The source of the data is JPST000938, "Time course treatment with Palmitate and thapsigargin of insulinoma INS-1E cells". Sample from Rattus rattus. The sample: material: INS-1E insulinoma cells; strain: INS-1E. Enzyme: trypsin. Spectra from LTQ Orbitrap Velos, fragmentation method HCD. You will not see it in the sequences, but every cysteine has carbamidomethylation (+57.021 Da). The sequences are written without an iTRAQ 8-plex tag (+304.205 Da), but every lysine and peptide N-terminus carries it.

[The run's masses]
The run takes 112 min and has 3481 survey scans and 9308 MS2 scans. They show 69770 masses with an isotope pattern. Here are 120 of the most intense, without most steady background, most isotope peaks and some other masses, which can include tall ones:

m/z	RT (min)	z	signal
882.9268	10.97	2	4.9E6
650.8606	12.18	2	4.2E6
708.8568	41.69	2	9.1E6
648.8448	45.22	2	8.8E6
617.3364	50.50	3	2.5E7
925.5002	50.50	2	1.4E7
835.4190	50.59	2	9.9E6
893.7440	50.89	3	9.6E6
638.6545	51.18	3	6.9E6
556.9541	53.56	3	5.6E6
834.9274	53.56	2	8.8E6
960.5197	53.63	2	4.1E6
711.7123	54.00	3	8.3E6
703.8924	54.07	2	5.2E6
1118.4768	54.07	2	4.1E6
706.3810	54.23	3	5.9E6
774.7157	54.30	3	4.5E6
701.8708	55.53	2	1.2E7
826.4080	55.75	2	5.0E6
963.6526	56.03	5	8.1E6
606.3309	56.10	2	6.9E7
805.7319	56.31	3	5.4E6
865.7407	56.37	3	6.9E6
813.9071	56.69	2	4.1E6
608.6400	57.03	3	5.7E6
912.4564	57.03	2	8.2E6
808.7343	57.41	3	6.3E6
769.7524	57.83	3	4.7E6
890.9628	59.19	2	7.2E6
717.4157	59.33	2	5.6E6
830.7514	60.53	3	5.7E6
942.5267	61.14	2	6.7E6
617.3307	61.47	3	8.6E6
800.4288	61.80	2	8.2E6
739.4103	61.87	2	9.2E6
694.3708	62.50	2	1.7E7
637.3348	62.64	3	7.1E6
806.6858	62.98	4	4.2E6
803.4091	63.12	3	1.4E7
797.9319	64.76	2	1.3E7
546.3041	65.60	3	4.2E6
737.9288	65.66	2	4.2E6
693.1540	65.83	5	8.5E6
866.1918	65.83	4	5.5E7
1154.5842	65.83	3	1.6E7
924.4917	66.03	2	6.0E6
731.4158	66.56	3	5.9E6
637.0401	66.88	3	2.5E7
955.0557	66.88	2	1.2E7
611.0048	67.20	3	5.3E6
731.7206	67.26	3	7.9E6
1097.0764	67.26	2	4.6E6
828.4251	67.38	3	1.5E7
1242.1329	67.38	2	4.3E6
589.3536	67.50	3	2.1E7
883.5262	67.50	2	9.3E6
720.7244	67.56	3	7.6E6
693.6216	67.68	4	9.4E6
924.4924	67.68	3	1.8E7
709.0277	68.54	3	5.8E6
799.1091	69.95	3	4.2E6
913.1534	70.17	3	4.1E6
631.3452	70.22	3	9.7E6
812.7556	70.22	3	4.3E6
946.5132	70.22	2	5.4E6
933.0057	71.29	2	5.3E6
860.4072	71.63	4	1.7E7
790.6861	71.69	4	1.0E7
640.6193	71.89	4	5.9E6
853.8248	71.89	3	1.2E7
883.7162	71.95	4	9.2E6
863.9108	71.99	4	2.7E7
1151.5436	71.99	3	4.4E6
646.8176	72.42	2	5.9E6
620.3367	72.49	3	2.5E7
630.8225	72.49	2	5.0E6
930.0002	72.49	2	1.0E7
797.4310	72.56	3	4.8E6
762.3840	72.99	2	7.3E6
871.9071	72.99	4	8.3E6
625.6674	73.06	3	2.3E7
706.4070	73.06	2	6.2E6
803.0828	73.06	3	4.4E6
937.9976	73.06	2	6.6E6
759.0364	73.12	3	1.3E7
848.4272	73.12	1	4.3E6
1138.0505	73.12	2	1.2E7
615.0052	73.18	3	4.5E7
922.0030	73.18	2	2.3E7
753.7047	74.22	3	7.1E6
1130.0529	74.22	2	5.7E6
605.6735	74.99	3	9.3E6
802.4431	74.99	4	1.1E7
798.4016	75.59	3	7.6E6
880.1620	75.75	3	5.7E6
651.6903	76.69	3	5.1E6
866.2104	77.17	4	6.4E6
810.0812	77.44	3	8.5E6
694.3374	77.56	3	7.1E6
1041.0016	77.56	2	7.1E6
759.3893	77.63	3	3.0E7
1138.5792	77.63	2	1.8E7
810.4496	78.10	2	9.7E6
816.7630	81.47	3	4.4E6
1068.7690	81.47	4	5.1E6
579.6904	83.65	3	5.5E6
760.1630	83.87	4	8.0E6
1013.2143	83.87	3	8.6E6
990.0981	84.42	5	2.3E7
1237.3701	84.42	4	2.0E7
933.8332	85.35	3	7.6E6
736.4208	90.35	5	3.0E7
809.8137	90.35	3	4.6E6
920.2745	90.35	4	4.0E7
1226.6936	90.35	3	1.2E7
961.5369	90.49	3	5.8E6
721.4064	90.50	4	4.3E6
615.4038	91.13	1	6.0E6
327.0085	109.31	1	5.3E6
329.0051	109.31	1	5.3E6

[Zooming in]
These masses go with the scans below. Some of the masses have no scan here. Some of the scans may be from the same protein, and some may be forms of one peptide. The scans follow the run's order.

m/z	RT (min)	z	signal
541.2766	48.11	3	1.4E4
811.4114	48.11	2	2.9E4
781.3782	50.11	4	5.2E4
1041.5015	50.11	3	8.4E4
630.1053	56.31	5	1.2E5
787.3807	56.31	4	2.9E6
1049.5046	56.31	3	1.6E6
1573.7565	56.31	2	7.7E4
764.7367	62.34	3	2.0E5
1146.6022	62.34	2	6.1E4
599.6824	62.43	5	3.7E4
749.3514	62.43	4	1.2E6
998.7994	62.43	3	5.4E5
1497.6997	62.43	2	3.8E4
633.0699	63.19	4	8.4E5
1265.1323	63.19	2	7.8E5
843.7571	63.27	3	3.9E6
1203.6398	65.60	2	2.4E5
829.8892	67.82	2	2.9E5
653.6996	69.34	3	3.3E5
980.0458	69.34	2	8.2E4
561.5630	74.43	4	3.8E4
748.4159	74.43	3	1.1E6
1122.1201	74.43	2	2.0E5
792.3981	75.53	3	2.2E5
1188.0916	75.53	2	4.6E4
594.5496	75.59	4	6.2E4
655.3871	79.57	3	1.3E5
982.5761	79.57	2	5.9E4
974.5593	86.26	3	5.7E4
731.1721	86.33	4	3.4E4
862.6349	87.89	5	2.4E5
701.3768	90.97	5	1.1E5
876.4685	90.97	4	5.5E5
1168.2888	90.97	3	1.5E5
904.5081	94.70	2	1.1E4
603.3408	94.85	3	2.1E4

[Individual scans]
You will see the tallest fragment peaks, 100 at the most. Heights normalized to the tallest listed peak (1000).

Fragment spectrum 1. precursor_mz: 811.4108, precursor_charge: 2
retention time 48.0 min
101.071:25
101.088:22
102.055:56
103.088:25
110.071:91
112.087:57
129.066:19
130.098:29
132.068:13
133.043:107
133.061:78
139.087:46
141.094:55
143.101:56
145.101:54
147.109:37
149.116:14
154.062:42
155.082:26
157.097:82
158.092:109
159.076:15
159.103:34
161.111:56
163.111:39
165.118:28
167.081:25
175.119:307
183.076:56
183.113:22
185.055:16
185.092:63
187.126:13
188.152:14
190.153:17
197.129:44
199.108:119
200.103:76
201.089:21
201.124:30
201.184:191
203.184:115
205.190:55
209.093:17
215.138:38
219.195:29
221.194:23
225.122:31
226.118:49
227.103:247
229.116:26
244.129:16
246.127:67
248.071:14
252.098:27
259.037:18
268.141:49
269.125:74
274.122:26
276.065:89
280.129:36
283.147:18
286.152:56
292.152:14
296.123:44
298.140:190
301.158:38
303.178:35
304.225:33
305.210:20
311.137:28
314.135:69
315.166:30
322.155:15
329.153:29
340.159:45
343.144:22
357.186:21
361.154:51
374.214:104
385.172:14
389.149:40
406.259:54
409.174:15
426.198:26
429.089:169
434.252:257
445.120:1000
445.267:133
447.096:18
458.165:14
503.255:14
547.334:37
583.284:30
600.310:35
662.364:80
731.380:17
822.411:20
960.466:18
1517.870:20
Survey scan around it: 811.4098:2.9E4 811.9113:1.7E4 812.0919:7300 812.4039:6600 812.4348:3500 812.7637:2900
What each peak is: 101.071 imm Q, 102.055 imm E, 112.087 imm R-NH3, 133.043 imm C(cam), 158.092 y1-NH3+, 175.119 y1+, 286.152 y2-NH3+, 303.178 y2+, 305.210 cleaved tag, 357.186 y3-NH3+, 374.214 y3+, 406.259 a1+, 434.252 b1+, 503.255 y4+, 547.334 b2+, 583.284 y5-NH3+, 600.310 y5+, 662.364 b3+, 822.411 b4+, 960.466 y8+
Best candidate: EIDCLSPEAQR
Confidence in the match: 99%

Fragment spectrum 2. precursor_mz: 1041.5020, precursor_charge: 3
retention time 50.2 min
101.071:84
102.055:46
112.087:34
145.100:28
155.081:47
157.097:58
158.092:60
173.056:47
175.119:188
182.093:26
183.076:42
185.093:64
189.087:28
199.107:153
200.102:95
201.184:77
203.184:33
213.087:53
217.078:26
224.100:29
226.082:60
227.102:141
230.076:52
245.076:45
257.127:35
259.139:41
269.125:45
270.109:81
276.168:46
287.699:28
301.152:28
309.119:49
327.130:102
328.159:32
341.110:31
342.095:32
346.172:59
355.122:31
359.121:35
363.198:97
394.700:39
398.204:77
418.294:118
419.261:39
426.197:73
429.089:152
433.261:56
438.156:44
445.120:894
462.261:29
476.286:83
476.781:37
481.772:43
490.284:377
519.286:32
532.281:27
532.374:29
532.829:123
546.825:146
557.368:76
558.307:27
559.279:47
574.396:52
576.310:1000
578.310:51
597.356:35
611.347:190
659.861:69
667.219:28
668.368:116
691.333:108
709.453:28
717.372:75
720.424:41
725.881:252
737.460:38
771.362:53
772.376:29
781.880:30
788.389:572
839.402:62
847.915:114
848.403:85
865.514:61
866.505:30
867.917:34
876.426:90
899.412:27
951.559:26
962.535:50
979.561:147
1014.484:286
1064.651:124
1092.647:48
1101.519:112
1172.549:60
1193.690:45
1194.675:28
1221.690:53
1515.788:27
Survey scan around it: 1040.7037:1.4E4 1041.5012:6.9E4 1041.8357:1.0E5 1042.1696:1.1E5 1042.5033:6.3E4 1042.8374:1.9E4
What each peak is: 101.071 imm Q, 102.055 imm E, 112.087 imm R-NH3, 157.097 GV internal, 158.092 y1-NH3+, 173.056 DG internal, 175.119 y1+, 185.093 SP internal, 189.087 ST internal, 199.107 PE-CO internal, 200.102 AQ internal, 213.087 PD internal, 217.078 DE-CO internal, 227.102 PE internal, 230.076 ND internal, 245.076 DE internal, 257.127 GAQ internal, 259.139 y2-NH3+, 270.109 PDG internal, 276.168 y2+, 287.699 b2++, 301.152 GGVS internal, 327.130 PDGG internal, 328.159 GAQA internal, 341.110 END-H2O internal, 346.172 y7++, 359.121 END internal, 363.198 y3+, 394.700 y8++, 418.294 b1+, 426.197 PDGGV internal, 433.261 b4++, 462.261 y4+, 481.772 b5-NH3++, 490.284 b5++, 519.286 y5+, 546.825 b6++, 557.368 b2-NH3+, 558.307 y6-H2O+, 559.279 y6-NH3+, 574.396 b2+, 576.310 y6+, 611.347 b7++, 659.861 b8-NH3++, 668.368 b8++, 691.333 y7+, 717.372 b9-NH3++, 720.424 b3-NH3+, 725.881 b9++, 737.460 b3+, 771.362 y8-NH3+, 772.376 y8-NH3+ isotope, 781.880 b10-NH3++, 788.389 y8+, 839.402 b11-NH3++, 847.915 b11++, 848.403 b11++ isotope, 865.514 b4+, 866.505 b4+ isotope, 867.917 b12-NH3++, 876.426 b12++, 899.412 y9-H2O+, 951.559 a5+, 962.535 b5-NH3+, 979.561 b5+, 1014.484 y10+, 1064.651 a6+, 1092.647 b6+, 1101.519 y11+, 1172.549 y12+, 1193.690 a7+, 1194.675 a7+ isotope, 1221.690 b7+
Best candidate: LRYQNLENDEDGAQASPEPDGGVSTR
Confidence in the match: 99%

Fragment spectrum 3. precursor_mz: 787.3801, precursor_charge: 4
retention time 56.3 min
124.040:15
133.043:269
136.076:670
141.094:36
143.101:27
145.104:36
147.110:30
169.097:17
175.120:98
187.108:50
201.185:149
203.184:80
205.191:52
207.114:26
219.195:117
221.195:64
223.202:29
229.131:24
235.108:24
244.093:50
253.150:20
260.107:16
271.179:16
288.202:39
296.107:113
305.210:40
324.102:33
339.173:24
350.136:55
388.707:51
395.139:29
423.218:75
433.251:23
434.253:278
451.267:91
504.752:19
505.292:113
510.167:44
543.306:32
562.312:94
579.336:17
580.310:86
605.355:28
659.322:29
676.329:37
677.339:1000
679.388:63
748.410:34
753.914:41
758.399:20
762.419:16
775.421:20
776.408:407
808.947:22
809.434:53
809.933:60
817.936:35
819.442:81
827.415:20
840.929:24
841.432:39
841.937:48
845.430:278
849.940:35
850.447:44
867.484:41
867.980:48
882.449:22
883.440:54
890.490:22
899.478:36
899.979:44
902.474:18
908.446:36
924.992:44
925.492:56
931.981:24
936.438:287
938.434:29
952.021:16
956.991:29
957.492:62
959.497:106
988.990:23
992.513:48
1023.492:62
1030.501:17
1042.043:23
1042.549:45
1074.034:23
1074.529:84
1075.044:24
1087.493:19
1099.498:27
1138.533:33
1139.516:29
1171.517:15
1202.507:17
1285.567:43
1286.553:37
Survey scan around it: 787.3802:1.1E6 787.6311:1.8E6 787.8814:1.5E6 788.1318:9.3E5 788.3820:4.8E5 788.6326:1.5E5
What each peak is: 133.043 imm C(cam), 136.076 imm Y, 175.120 y1+, 207.114 YA-CO internal, 235.108 YA internal, 244.093 AGD internal, 260.107 VC internal, 271.179 y2-NH3+, 288.202 y2+, 296.107 CY-CO internal, 305.210 cleaved tag, 324.102 CY internal, 350.136 YAD internal, 395.139 CYA internal, 433.251 y3-H2O+, 434.253 b1+, 451.267 y3+, 505.292 b2+, 510.167 CYAD internal, 562.312 b3+, 580.310 y4+, 605.355 KDG internal, 659.322 b4-H2O+, 677.339 b4+, 679.388 y5+, 748.410 a5+, 758.399 b5-H2O+, 762.419 y6-CH4SO+, 776.408 b5+, 819.442 y7-CH4SO+, 883.440 y7+, 908.446 a6+, 936.438 b6+, 956.991 y14-CH4SO++, 957.492 y14-CH4SO++ isotope, 988.990 y14++, 1023.492 y9-CH4SO+, 1087.493 y9+, 1099.498 b7+, 1138.533 y10-CH4SO+, 1202.507 y10+, 1285.567 b9+, 1286.553 b9+ isotope
Best candidate: EAGDVCYADVQKDGM[+15.9949]GM[+15.9949]VEYLR
Confidence in the match: 99%

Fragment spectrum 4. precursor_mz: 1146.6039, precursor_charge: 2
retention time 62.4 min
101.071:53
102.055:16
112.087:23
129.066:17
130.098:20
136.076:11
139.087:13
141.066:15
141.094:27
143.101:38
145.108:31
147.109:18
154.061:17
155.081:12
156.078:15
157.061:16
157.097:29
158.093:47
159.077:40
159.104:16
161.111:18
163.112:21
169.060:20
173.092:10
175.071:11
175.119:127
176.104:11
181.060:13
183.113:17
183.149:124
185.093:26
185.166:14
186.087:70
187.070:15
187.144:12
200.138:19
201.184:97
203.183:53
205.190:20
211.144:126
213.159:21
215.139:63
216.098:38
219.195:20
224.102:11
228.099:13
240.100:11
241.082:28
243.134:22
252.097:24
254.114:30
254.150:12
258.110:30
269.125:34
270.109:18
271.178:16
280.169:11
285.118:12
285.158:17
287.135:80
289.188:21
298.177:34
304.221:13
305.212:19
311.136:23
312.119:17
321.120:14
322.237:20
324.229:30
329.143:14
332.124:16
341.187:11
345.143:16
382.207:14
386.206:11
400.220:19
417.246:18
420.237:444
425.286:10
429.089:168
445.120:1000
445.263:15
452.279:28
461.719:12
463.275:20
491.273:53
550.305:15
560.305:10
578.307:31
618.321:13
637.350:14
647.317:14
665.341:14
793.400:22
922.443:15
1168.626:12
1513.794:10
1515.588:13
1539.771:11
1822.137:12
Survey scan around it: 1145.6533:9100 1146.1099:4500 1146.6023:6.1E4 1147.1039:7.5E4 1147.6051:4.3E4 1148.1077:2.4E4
What each peak is: 101.071 imm Q, 102.055 imm E, 112.087 imm R-NH3, 158.093 y1-NH3+, 175.119 y1+, 280.169 SPL-H2O internal, 285.158 GQV internal, 287.135 y2-NH3+, 298.177 SPL internal, 305.212 cleaved tag, 311.136 QEA-H2O internal, 324.229 PLL internal, 329.143 QEA internal, 345.143 SQE internal, 386.206 TGQV internal, 400.220 y3-NH3+, 417.246 y3+, 420.237 b1+, 491.273 b2+, 578.307 b3+, 637.350 a4+, 665.341 b4+, 793.400 b5+, 922.443 b6+
Best candidate: DASSQEASSPLLTGQVLER
Confidence in the match: 90%

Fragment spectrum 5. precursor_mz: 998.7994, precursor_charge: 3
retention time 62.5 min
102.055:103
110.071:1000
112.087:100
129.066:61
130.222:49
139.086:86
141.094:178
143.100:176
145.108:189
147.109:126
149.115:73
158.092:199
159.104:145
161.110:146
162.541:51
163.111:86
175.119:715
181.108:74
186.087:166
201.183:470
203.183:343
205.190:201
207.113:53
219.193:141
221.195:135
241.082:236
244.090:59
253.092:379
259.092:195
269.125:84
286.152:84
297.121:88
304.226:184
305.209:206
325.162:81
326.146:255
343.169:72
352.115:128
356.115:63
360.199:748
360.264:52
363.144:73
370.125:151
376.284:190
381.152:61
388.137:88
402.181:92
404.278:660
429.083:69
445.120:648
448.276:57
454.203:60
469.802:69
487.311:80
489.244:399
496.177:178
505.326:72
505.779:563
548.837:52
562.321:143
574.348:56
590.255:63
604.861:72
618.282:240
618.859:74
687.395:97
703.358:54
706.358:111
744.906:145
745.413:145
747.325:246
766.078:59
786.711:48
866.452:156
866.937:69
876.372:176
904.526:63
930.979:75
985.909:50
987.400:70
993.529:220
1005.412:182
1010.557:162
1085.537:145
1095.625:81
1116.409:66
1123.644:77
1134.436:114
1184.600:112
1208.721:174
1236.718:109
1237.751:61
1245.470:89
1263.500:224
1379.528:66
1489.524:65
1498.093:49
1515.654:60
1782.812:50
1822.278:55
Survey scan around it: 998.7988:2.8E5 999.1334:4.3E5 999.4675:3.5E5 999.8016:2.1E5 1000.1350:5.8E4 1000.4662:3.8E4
What each peak is: 102.055 imm E, 110.071 imm H, 112.087 imm R-NH3, 158.092 y1-NH3+, 175.119 y1+, 186.087 GQ internal, 241.082 EE-H2O internal, 244.090 DQ internal, 253.092 HD internal, 259.092 EE internal, 286.152 y2-NH3+, 305.209 cleaved tag, 343.169 y3-NH3+, 360.199 y3+, 370.125 EEE-H2O internal, 376.284 a1+, 381.152 HDQ internal, 388.137 EEE internal, 404.278 b1+, 448.276 b5++, 487.311 b2-H2O+, 489.244 y4+, 496.177 HDQD internal, 505.326 b2+, 505.779 b6++, 562.321 b7++, 574.348 b3-H2O+, 618.282 y5+, 618.859 b8++, 687.395 b9++, 744.906 b10++, 745.413 b10++ isotope, 747.325 y6+, 866.452 b12++, 876.372 y7+, 930.979 b13++, 987.400 y8-H2O+, 993.529 b6-NH3+, 1005.412 y8+, 1010.557 b6+, 1123.644 b7+, 1134.436 y9+, 1208.721 a8+, 1236.718 b8+, 1245.470 y10-H2O+, 1263.500 y10+, 1489.524 y12-NH3+
Best candidate: VTSFRDLIHDQDEEEEEEEGQR
Confidence in the match: 99%

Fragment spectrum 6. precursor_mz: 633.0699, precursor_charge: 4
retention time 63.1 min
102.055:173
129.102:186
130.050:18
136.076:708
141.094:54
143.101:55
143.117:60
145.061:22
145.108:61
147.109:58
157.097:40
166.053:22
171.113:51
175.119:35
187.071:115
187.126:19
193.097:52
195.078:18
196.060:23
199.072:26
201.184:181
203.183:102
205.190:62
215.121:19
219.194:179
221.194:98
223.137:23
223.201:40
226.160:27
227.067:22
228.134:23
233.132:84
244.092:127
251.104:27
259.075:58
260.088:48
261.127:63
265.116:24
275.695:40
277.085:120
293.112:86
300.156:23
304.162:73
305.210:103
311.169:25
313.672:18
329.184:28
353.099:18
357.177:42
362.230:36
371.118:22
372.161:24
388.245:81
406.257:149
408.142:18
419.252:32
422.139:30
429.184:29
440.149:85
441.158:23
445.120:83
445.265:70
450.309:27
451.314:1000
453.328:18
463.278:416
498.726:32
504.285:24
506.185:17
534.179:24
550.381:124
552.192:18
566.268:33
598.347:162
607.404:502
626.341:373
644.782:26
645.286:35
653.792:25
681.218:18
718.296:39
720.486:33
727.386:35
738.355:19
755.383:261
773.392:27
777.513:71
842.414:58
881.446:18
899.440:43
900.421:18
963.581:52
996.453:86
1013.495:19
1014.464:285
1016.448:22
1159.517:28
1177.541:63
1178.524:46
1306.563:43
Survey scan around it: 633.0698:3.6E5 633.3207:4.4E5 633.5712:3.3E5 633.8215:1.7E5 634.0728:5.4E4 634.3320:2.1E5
What each peak is: 102.055 imm E, 129.102 GV-CO internal, 136.076 imm Y, 143.117 LG-CO internal, 145.061 SG internal, 157.097 GV internal, 171.113 LG internal, 187.071 GE internal, 226.160 y1++, 228.134 GLG internal, 233.132 M[+15.9949]L-CO internal, 244.092 GEG internal, 259.075 EM[+15.9949]-H2O internal, 260.088 SGD internal, 261.127 M[+15.9949]L internal, 265.116 YE-CO internal, 275.695 y2++, 277.085 EM[+15.9949] internal, 293.112 YE internal, 300.156 LGE internal, 305.210 cleaved tag, 357.177 LGEG internal, 406.257 b1+, 408.142 DYE internal, 422.139 YEM[+15.9949]-H2O internal, 440.149 YEM[+15.9949] internal, 441.158 YEM[+15.9949] internal isotope, 445.265 b2-H2O+, 451.314 y1+, 463.278 b2+, 550.381 y2+, 598.347 a3+, 607.404 y3+, 626.341 b3+, 720.486 y4+, 727.386 a4+, 755.383 b4+, 777.513 y5+, 842.414 b5+, 899.440 b6+, 963.581 y7+, 996.453 b7-H2O+, 1014.464 b7+, 1159.517 b8-H2O+, 1306.563 b9+
Best candidate: TGYESGDYEM[+15.9949]LGEGLGVK
Confidence in the match: 99%

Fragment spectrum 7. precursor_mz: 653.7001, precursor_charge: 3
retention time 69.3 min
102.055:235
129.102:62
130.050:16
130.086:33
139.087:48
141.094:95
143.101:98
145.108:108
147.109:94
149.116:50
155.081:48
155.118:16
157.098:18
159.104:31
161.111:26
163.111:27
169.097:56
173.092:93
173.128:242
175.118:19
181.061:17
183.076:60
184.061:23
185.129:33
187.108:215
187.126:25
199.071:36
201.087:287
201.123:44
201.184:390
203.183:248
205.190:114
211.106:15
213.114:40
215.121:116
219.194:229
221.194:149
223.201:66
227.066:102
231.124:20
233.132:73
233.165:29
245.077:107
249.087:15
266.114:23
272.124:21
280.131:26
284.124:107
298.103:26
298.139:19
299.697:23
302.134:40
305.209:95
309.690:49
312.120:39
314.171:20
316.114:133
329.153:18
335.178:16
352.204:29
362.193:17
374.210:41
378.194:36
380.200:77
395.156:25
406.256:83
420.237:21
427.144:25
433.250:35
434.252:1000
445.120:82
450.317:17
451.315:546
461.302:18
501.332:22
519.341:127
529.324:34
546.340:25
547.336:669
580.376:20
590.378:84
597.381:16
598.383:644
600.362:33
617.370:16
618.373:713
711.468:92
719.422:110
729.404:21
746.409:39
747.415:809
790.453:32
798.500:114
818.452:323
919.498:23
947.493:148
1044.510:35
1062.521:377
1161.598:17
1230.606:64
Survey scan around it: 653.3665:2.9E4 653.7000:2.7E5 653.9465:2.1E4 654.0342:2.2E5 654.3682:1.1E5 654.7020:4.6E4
What each peak is: 102.055 imm E, 169.097 VS-H2O internal, 173.092 AE-CO internal, 173.128 SI-CO internal, 183.076 AE-H2O internal, 185.129 LA internal, 187.108 VS internal, 201.087 AE internal, 201.123 SI internal, 227.066 ED-H2O internal, 245.077 ED internal, 272.124 AEA internal, 284.124 DVS-H2O internal, 298.103 AED-H2O internal, 299.697 y2++, 302.134 DVS internal, 305.209 cleaved tag, 314.171 LAE internal, 316.114 AED internal, 406.256 a1+, 434.252 b1+, 451.315 y1+, 519.341 a2+, 529.324 b2-H2O+, 547.336 b2+, 580.376 y2-H2O+, 590.378 a3+, 598.383 y2+, 600.362 b3-H2O+, 618.373 b3+, 711.468 y3+, 719.422 a4+, 729.404 b4-H2O+, 747.415 b4+, 790.453 a5+, 798.500 y4+, 818.452 b5+, 919.498 a6+, 947.493 b6+, 1044.510 b7-H2O+, 1062.521 b7+, 1161.598 b8+, 1230.606 b9-H2O+
Best candidate: ELAEAEDVSIFK
Confidence in the match: 99%

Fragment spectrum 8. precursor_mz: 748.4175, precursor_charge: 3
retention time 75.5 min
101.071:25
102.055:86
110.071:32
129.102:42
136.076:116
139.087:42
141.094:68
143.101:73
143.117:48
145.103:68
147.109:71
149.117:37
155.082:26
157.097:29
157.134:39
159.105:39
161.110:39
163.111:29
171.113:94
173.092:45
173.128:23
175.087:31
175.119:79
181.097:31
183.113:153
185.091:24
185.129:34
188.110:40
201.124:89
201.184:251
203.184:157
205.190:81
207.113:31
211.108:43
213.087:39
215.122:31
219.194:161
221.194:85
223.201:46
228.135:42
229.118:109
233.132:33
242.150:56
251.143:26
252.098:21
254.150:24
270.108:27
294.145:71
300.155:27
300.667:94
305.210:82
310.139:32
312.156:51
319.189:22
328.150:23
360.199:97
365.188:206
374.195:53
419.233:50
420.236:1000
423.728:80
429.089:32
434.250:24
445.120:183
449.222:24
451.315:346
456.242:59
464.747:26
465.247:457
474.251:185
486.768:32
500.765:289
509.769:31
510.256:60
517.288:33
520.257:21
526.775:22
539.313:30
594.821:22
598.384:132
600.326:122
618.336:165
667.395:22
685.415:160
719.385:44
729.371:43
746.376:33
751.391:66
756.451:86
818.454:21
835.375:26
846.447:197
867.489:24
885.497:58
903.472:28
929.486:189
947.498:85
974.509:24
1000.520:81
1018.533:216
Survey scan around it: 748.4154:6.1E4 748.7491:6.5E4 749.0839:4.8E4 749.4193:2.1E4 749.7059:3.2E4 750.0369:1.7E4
What each peak is: 102.055 imm E, 228.135 GAV internal, 242.150 AIG internal, 300.155 AVE internal, 305.210 cleaved tag, 310.139 PTE-H2O internal, 328.150 PTE internal, 420.236 b1+, 434.250 y5-H2O++, 451.315 y1+, 517.288 b2+, 598.384 y2+, 600.326 b3-H2O+, 618.336 b3+, 667.395 y3-H2O+, 685.415 y3+, 729.371 b4-H2O+, 756.451 y4+, 818.454 a5+, 846.447 b5+, 867.489 y5-H2O+, 885.497 y5+, 929.486 b6-H2O+, 947.498 b6+, 1000.520 b7-H2O+, 1018.533 b7+
Best candidate: DPTEVTAIGAVEASFK
Confidence in the match: 99%

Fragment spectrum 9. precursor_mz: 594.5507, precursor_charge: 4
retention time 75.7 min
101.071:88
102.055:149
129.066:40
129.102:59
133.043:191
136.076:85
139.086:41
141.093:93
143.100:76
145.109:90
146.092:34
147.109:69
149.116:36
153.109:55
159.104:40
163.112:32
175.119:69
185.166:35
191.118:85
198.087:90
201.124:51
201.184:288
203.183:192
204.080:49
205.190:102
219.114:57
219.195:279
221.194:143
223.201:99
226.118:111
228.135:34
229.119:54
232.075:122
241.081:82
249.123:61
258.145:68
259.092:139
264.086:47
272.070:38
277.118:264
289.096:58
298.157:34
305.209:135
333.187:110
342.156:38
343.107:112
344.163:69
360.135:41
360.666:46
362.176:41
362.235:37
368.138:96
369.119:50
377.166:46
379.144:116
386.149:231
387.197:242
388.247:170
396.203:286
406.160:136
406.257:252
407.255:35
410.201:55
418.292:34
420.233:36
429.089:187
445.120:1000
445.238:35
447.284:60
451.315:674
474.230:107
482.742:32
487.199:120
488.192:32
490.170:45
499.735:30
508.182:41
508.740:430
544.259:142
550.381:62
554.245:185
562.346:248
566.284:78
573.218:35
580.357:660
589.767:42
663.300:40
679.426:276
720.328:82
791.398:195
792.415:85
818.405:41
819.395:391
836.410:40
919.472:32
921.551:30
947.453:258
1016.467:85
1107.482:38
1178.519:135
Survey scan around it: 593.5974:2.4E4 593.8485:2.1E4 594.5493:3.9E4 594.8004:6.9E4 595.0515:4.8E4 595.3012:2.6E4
What each peak is: 101.071 imm Q, 102.055 imm E, 133.043 imm C(cam), 305.209 cleaved tag, 360.135 QCA internal, 379.144 CAF internal, 388.247 y4-NH3++, 406.160 FEE internal, 406.257 b1+, 407.255 b1+ isotope, 451.315 y1+, 508.182 CAFE internal, 562.346 y2-H2O+, 566.284 b2+, 580.357 y2+, 663.300 b3+, 679.426 y3+, 720.328 b4+, 791.398 a5+, 792.415 a5+ isotope, 819.395 b5+, 921.551 y5+, 947.453 b6+, 1107.482 b7+, 1178.519 b8+
Best candidate: TCD[-18.0106]GVQCAFEELVEK
Confidence in the match: 85%
Not ruled out: T[-18.0106]CDGVQCAFEELVEK (confidence 5%)
The fragments leave the site open.

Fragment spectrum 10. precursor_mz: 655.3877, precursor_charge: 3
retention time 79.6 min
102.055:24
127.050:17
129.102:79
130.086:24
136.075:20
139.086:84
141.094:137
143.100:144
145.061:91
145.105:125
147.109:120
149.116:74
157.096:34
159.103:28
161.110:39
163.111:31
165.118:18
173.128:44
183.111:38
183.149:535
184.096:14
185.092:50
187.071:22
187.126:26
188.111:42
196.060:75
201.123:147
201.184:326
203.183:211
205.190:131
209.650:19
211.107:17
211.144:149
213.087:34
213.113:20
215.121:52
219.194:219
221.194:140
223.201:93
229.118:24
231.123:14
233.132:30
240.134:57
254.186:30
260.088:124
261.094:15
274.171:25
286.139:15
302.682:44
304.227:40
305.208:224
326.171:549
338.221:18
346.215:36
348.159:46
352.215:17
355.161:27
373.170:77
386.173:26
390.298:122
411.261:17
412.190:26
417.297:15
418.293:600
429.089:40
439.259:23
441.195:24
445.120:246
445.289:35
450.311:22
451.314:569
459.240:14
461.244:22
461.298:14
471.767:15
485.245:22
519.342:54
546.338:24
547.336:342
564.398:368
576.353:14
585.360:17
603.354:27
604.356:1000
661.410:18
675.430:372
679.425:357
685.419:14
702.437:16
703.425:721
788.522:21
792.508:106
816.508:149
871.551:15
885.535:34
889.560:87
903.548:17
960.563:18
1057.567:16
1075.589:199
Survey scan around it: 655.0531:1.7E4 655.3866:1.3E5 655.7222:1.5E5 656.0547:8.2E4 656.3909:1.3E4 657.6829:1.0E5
What each peak is: 102.055 imm E, 127.050 SG-H2O internal, 129.102 GV-CO internal, 145.061 SG internal, 157.096 GV internal, 173.128 LS-CO internal, 183.111 LS-H2O internal, 183.149 PL-CO internal, 185.092 DP-CO internal, 187.071 EG internal, 201.123 LS internal, 211.144 PL internal, 213.087 DP internal, 229.118 LD internal, 260.088 SGD internal, 261.094 SGD internal isotope, 286.139 EGV internal, 305.208 cleaved tag, 326.171 DPL internal, 373.170 LSGD internal, 390.298 a1+, 418.293 b1+, 439.259 PLDL internal, 441.195 DPLD internal, 445.289 y5++, 451.314 y1+, 519.342 a2+, 547.336 b2+, 564.398 y2+, 604.356 b3+, 661.410 y3-H2O+, 675.430 a4+, 679.425 y3+, 685.419 b4-H2O+, 703.425 b4+, 788.522 a5+, 792.508 y4+, 816.508 b5+, 871.551 y5-H2O+, 885.535 b6-H2O+, 889.560 y5+, 960.563 b7+, 1057.567 b8-H2O+, 1075.589 b8+
Best candidate: IEGVLSGDPLDLK
Confidence in the match: 99%

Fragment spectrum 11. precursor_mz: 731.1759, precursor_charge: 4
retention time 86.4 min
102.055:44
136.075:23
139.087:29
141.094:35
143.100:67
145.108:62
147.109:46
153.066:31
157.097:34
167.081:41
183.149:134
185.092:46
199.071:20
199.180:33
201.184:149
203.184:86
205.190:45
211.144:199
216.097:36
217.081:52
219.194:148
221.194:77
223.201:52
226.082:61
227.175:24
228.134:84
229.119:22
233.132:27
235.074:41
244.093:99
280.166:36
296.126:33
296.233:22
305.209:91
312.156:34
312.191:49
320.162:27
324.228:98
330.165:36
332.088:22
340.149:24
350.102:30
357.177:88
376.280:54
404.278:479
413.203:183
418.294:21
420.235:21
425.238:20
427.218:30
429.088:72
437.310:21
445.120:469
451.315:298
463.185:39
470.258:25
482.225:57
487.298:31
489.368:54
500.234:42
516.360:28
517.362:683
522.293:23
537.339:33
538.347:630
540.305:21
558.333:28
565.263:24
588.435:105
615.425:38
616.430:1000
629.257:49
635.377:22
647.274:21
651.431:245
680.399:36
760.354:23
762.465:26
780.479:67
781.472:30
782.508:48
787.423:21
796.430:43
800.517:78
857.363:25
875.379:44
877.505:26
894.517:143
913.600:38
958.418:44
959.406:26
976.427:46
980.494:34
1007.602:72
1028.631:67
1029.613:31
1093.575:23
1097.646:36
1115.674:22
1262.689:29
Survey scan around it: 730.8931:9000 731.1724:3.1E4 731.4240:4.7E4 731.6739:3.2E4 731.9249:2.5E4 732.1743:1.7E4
What each peak is: 102.055 imm E, 157.097 PS-CO internal, 167.081 PS-H2O internal, 183.149 PL-CO internal, 185.092 PS internal, 199.071 DT-H2O internal, 199.180 LI-CO internal, 211.144 PL internal, 216.097 NE-CO internal, 217.081 DT internal, 226.082 NE-H2O internal, 227.175 LI internal, 228.134 IN internal, 229.119 LD internal, 235.074 SM[+15.9949] internal, 244.093 NE internal, 305.209 cleaved tag, 312.156 LDT-H2O internal, 312.191 TPL internal, 324.228 PLI internal, 330.165 LDT internal, 332.088 DSM[+15.9949]-H2O internal, 350.102 DSM[+15.9949] internal, 357.177 INE internal, 376.280 a1+, 404.278 b1+, 413.203 PSLD internal, 427.218 LDTP internal, 437.310 PLII internal, 451.315 y1+, 463.185 LDSM[+15.9949] internal, 470.258 IINE internal, 489.368 a2+, 500.234 PSLDS internal, 517.362 b2+, 538.347 y2+, 588.435 a3+, 616.430 b3+, 647.274 PSLDSM[+15.9949] internal, 651.431 y3+, 680.399 PLIINE internal, 762.465 y4-H2O+, 780.479 y4+, 781.472 y4+ isotope, 782.508 b5-H2O+, 800.517 b5+, 894.517 y5+, 913.600 b6+, 1007.602 y6+, 1028.631 b7+, 1097.646 b8-H2O+, 1262.689 b9+
Best candidate: VLVPSLDSM[+15.9949]LDTPLIINELSK
Confidence in the match: 99%

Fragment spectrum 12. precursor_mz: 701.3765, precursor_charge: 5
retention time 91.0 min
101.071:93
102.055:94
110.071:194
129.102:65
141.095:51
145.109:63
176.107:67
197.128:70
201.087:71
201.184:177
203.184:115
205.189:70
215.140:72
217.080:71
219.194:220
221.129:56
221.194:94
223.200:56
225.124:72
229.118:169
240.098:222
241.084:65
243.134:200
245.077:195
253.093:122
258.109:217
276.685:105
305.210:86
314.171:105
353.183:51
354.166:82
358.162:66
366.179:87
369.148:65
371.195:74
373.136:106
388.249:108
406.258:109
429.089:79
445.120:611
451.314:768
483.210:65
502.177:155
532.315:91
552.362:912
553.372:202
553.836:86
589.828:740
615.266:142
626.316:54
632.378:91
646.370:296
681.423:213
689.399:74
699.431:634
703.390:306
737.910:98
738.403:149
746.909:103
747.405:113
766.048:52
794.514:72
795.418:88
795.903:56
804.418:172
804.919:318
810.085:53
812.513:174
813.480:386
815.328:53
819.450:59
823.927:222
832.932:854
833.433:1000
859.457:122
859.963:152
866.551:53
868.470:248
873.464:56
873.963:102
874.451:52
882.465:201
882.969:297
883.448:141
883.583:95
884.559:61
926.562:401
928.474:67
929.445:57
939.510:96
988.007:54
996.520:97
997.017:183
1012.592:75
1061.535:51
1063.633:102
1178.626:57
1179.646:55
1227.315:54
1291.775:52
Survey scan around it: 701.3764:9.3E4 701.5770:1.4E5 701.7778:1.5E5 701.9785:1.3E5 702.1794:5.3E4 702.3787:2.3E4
What each peak is: 101.071 imm Q, 102.055 imm E, 110.071 imm H, 201.087 EA internal, 215.140 EL-CO internal, 217.080 DE-CO internal, 225.124 EL-H2O internal, 229.118 DI internal, 240.098 EQ-H2O internal, 243.134 EL internal, 245.077 DE internal, 253.093 HD internal, 258.109 EQ internal, 276.685 y2++, 305.210 cleaved tag, 314.171 LEA internal, 353.183 QEL-H2O internal, 358.162 LDE internal, 366.179 LHD internal, 371.195 QEL internal, 373.136 DEQ internal, 406.258 b1+, 451.314 y1+, 502.177 DEQE internal, 532.315 b6++, 552.362 y2+, 553.372 y2+ isotope, 589.828 b7++, 646.370 b8++, 681.423 y3-H2O+, 699.431 y3+, 703.390 b9++, 737.910 b10-H2O++, 738.403 b10-NH3++, 746.909 b10++, 747.405 y10-H2O++, 794.514 y4-H2O+, 795.418 b11-H2O++, 795.903 b11-NH3++, 804.418 b11++, 804.919 y11-H2O++, 812.513 y4+, 813.480 b4+, 823.927 b12-H2O++, 832.932 b12++, 833.433 b12++ isotope, 873.464 b13-H2O++, 873.963 b13-NH3++, 874.451 b13-NH3++ isotope, 882.465 b13++, 882.969 b13++ isotope, 926.562 b5+, 939.510 y14-H2O++, 988.007 b15-NH3++, 996.520 b15++, 997.017 y15-H2O++, 1012.592 y6+, 1063.633 b6+
Best candidate: TFFILHDINSDGVLDEQELEALFTK
Confidence in the match: 99%

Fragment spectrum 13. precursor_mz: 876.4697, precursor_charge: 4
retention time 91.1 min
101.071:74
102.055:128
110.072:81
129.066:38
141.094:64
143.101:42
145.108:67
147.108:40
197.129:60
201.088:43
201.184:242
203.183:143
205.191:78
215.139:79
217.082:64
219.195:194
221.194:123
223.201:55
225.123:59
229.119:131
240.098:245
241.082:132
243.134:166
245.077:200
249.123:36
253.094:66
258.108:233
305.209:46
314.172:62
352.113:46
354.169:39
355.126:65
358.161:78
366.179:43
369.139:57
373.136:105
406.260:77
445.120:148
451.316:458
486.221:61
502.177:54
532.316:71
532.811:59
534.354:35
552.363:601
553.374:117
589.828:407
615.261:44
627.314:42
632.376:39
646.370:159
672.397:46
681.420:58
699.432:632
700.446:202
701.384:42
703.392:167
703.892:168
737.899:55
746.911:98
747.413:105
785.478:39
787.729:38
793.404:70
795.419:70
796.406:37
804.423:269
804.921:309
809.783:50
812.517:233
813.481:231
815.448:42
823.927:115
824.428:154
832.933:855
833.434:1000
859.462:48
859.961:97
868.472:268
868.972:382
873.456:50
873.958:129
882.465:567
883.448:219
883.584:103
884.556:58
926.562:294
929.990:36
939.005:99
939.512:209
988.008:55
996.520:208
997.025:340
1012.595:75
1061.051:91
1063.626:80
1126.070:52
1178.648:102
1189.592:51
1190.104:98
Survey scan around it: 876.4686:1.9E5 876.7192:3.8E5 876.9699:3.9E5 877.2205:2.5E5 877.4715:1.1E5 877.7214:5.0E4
The same neutral mass as scan 12, in a different charge state and at about the same time. Recurring here: that scan's b12++, b13++, b15++, y1+, y2+, y3+, y4+ and y6+.
What each peak is: 101.071 imm Q, 102.055 imm E, 110.072 imm H, 201.088 EA internal, 215.139 EL-CO internal, 217.082 DE-CO internal, 225.123 EL-H2O internal, 229.119 DI internal, 240.098 EQ-H2O internal, 243.134 EL internal, 245.077 DE internal, 249.123 FT internal, 253.094 HD internal, 258.108 EQ internal, 305.209 cleaved tag, 314.172 LEA internal, 355.126 DEQ-H2O internal, 358.161 LDE internal, 366.179 LHD internal, 373.136 DEQ internal, 406.260 b1+, 451.316 y1+, 486.221 LDEQ internal, 502.177 DEQE internal, 532.316 b6++, 532.811 b6++ isotope, 534.354 y2-H2O+, 552.363 y2+, 553.374 y2+ isotope, 589.828 b7++, 646.370 b8++, 672.397 a3+, 681.420 y3-H2O+, 699.432 y3+, 700.446 y3+ isotope, 703.392 b9++, 703.892 b9++ isotope, 737.899 b10-H2O++, 746.911 b10++, 747.413 y10-H2O++, 785.478 a4+, 795.419 b11-H2O++, 804.423 b11++, 804.921 y11-H2O++, 812.517 y4+, 813.481 b4+, 823.927 b12-H2O++, 824.428 b12-H2O++ isotope, 832.933 b12++, 833.434 b12++ isotope, 873.456 b13-H2O++, 873.958 b13-NH3++, 882.465 b13++, 926.562 b5+, 939.005 b14++, 939.512 y14-H2O++, 988.008 b15-NH3++, 996.520 b15++, 997.025 y15-H2O++, 1012.595 y6+, 1061.051 b16++, 1063.626 b6+, 1178.648 b7+, 1189.592 b18++, 1190.104 b18++ isotope
Best candidate: TFFILHDINSDGVLDEQELEALFTK
Confidence in the match: 99%

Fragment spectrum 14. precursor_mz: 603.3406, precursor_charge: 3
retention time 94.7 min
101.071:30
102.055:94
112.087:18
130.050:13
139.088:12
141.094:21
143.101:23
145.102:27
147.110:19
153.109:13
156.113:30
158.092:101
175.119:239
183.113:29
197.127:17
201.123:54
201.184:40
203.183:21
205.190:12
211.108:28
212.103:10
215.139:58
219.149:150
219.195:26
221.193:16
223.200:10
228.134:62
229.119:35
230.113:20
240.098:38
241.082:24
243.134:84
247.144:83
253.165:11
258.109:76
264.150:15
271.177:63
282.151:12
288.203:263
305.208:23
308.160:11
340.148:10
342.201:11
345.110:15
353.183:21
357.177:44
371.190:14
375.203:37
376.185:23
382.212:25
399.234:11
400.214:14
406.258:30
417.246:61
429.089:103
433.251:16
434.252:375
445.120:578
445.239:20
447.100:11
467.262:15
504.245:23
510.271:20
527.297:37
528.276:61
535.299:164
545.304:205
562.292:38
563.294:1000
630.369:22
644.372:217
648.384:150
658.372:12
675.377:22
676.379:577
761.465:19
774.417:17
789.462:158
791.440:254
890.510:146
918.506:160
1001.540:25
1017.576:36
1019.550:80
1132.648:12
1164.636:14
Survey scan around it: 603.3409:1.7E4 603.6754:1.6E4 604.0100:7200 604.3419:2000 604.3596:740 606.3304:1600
What each peak is: 101.071 imm Q, 102.055 imm E, 112.087 imm R-NH3, 158.092 y1-NH3+, 175.119 y1+, 201.123 EV-CO internal, 211.108 EV-H2O internal, 215.139 EI-CO internal, 219.149 VF-CO internal, 228.134 VQ internal, 229.119 EV internal, 230.113 QE-CO internal, 240.098 QE-H2O internal, 243.134 EI internal, 247.144 VF internal, 258.109 QE internal, 264.150 y4-H2O++, 271.177 y2-NH3+, 288.203 y2+, 305.208 cleaved tag, 342.201 IEV internal, 353.183 QEL-H2O internal, 357.177 VQE internal, 371.190 QEL internal, 375.203 FVQ internal, 376.185 EVF internal, 399.234 y3-H2O+, 400.214 y3-NH3+, 406.258 a1+, 417.246 y3+, 434.252 b1+, 504.245 FVQE internal, 527.297 y4-H2O+, 528.276 y4-NH3+, 535.299 a2+, 545.304 y4+, 563.294 b2+, 644.372 y5+, 648.384 a3+, 658.372 b3-H2O+, 676.379 b3+, 761.465 a4+, 774.417 y6-NH3+, 789.462 b4+, 791.440 y6+, 890.510 y7+, 918.506 b5+, 1001.540 y8-H2O+, 1017.576 b6+, 1019.550 y8+, 1132.648 y9+, 1164.636 b7+
Best candidate: EEIIEVFVQELR
Confidence in the match: 99%

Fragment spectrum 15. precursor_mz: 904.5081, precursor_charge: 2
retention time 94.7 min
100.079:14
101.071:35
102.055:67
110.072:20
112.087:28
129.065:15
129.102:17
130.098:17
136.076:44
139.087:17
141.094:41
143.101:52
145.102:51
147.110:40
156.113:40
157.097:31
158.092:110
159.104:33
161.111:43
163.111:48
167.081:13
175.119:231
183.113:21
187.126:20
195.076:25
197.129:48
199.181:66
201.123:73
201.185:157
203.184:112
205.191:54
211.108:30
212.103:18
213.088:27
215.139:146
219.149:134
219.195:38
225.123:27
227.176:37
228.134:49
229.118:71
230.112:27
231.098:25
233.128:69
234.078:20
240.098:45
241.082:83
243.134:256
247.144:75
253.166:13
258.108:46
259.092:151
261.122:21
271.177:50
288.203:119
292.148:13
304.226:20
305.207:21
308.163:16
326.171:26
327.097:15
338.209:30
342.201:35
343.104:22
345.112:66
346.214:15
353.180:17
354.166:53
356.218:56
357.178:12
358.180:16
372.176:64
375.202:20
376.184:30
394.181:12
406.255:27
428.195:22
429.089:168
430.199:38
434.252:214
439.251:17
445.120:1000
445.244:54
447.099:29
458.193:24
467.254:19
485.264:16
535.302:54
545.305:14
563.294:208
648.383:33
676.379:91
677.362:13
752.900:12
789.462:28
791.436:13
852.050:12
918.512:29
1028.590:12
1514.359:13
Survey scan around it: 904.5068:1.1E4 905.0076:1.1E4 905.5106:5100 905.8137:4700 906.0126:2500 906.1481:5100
Same neutral mass as scan 14, in a different charge state and at about the same time. Recurring here: scan 14's b2+, b3+, b4+, b5+, y1+, y2+, y4+ and y6+.
What each peak is: 101.071 imm Q, 102.055 imm E, 112.087 imm R-NH3, 158.092 y1-NH3+, 175.119 y1+, 271.177 y2-NH3+, 288.203 y2+, 305.207 cleaved tag, 338.209 EII-H2O internal, 342.201 IEV internal, 346.214 VFV internal, 356.218 EII internal, 357.178 VQE internal, 358.180 EVF-H2O internal, 375.202 FVQ internal, 376.184 EVF internal, 406.255 a1+, 434.252 b1+, 485.264 EIIE internal, 535.302 a2+, 545.305 y4+, 563.294 b2+, 648.383 a3+, 676.379 b3+, 789.462 b4+, 791.436 y6+, 918.512 b5+
Best candidate: EEIIEVFVQELR
Confidence in the match: 99%

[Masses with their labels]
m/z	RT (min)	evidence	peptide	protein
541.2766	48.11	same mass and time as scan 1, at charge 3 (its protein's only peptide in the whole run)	EIDCLSPEAQR	Lrrfip1 (rests on one peptide)
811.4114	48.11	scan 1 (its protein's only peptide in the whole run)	EIDCLSPEAQR	Lrrfip1 (rests on one peptide)
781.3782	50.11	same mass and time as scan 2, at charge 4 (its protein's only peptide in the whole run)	LRYQNLENDEDGAQASPEPDGGVSTR	Tmem134 (rests on one peptide)
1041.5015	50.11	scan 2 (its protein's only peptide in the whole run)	LRYQNLENDEDGAQASPEPDGGVSTR	Tmem134 (rests on one peptide)
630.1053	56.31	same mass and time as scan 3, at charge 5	EAGDVCYADVQKDGM[+15.9949]GM[+15.9949]VEYLR	Srsf9
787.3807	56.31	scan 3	EAGDVCYADVQKDGM[+15.9949]GM[+15.9949]VEYLR	Srsf9
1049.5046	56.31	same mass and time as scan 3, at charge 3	EAGDVCYADVQKDGM[+15.9949]GM[+15.9949]VEYLR	Srsf9
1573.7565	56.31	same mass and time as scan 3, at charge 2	EAGDVCYADVQKDGM[+15.9949]GM[+15.9949]VEYLR	Srsf9
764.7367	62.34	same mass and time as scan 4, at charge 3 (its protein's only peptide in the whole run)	DASSQEASSPLLTGQVLER	Cog2 (rests on one peptide)
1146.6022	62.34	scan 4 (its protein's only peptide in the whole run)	DASSQEASSPLLTGQVLER	Cog2 (rests on one peptide)
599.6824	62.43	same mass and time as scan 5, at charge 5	VTSFRDLIHDQDEEEEEEEGQR	Nsfl1c
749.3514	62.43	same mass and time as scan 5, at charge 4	VTSFRDLIHDQDEEEEEEEGQR	Nsfl1c
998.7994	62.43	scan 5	VTSFRDLIHDQDEEEEEEEGQR	Nsfl1c
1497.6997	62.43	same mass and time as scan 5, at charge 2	VTSFRDLIHDQDEEEEEEEGQR	Nsfl1c
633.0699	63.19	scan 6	TGYESGDYEM[+15.9949]LGEGLGVK	Dctn2
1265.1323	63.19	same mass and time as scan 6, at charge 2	TGYESGDYEM[+15.9949]LGEGLGVK	Dctn2
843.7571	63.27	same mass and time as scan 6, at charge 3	TGYESGDYEM[+15.9949]LGEGLGVK	Dctn2
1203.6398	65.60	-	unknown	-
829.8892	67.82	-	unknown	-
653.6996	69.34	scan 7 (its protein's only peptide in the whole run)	ELAEAEDVSIFK	Atp5me (rests on one peptide)
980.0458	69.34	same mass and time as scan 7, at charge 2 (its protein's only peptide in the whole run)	ELAEAEDVSIFK	Atp5me (rests on one peptide)
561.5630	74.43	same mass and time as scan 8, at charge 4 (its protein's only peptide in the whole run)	DPTEVTAIGAVEASFK	Pklr (rests on one peptide)
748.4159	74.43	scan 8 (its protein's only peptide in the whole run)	DPTEVTAIGAVEASFK	Pklr (rests on one peptide)
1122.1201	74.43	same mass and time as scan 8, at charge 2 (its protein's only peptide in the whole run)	DPTEVTAIGAVEASFK	Pklr (rests on one peptide)
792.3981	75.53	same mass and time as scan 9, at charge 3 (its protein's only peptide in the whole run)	TCD[-18.0106]GVQCAFEELVEK (site uncertain)	Rab18 (rests on one peptide)
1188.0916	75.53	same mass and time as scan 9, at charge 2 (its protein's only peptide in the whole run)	TCD[-18.0106]GVQCAFEELVEK (site uncertain)	Rab18 (rests on one peptide)
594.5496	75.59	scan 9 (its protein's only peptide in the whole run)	TCD[-18.0106]GVQCAFEELVEK (site uncertain)	Rab18 (rests on one peptide)
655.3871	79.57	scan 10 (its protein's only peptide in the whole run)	IEGVLSGDPLDLK	Atp13a3 (rests on one peptide)
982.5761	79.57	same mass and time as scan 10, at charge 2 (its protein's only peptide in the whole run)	IEGVLSGDPLDLK	Atp13a3 (rests on one peptide)
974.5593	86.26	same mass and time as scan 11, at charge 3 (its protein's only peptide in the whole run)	VLVPSLDSM[+15.9949]LDTPLIINELSK	Abca3 (rests on one peptide)
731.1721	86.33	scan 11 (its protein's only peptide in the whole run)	VLVPSLDSM[+15.9949]LDTPLIINELSK	Abca3 (rests on one peptide)
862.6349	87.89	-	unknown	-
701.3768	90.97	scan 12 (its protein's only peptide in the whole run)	TFFILHDINSDGVLDEQELEALFTK	Nucb1 (rests on one peptide)
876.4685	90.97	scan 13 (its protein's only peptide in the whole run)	TFFILHDINSDGVLDEQELEALFTK	Nucb1 (rests on one peptide)
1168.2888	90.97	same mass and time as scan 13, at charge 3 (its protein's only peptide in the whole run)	TFFILHDINSDGVLDEQELEALFTK	Nucb1 (rests on one peptide)
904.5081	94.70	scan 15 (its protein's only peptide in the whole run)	EEIIEVFVQELR	Vasp (rests on one peptide)
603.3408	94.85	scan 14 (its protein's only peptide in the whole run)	EEIIEVFVQELR	Vasp (rests on one peptide)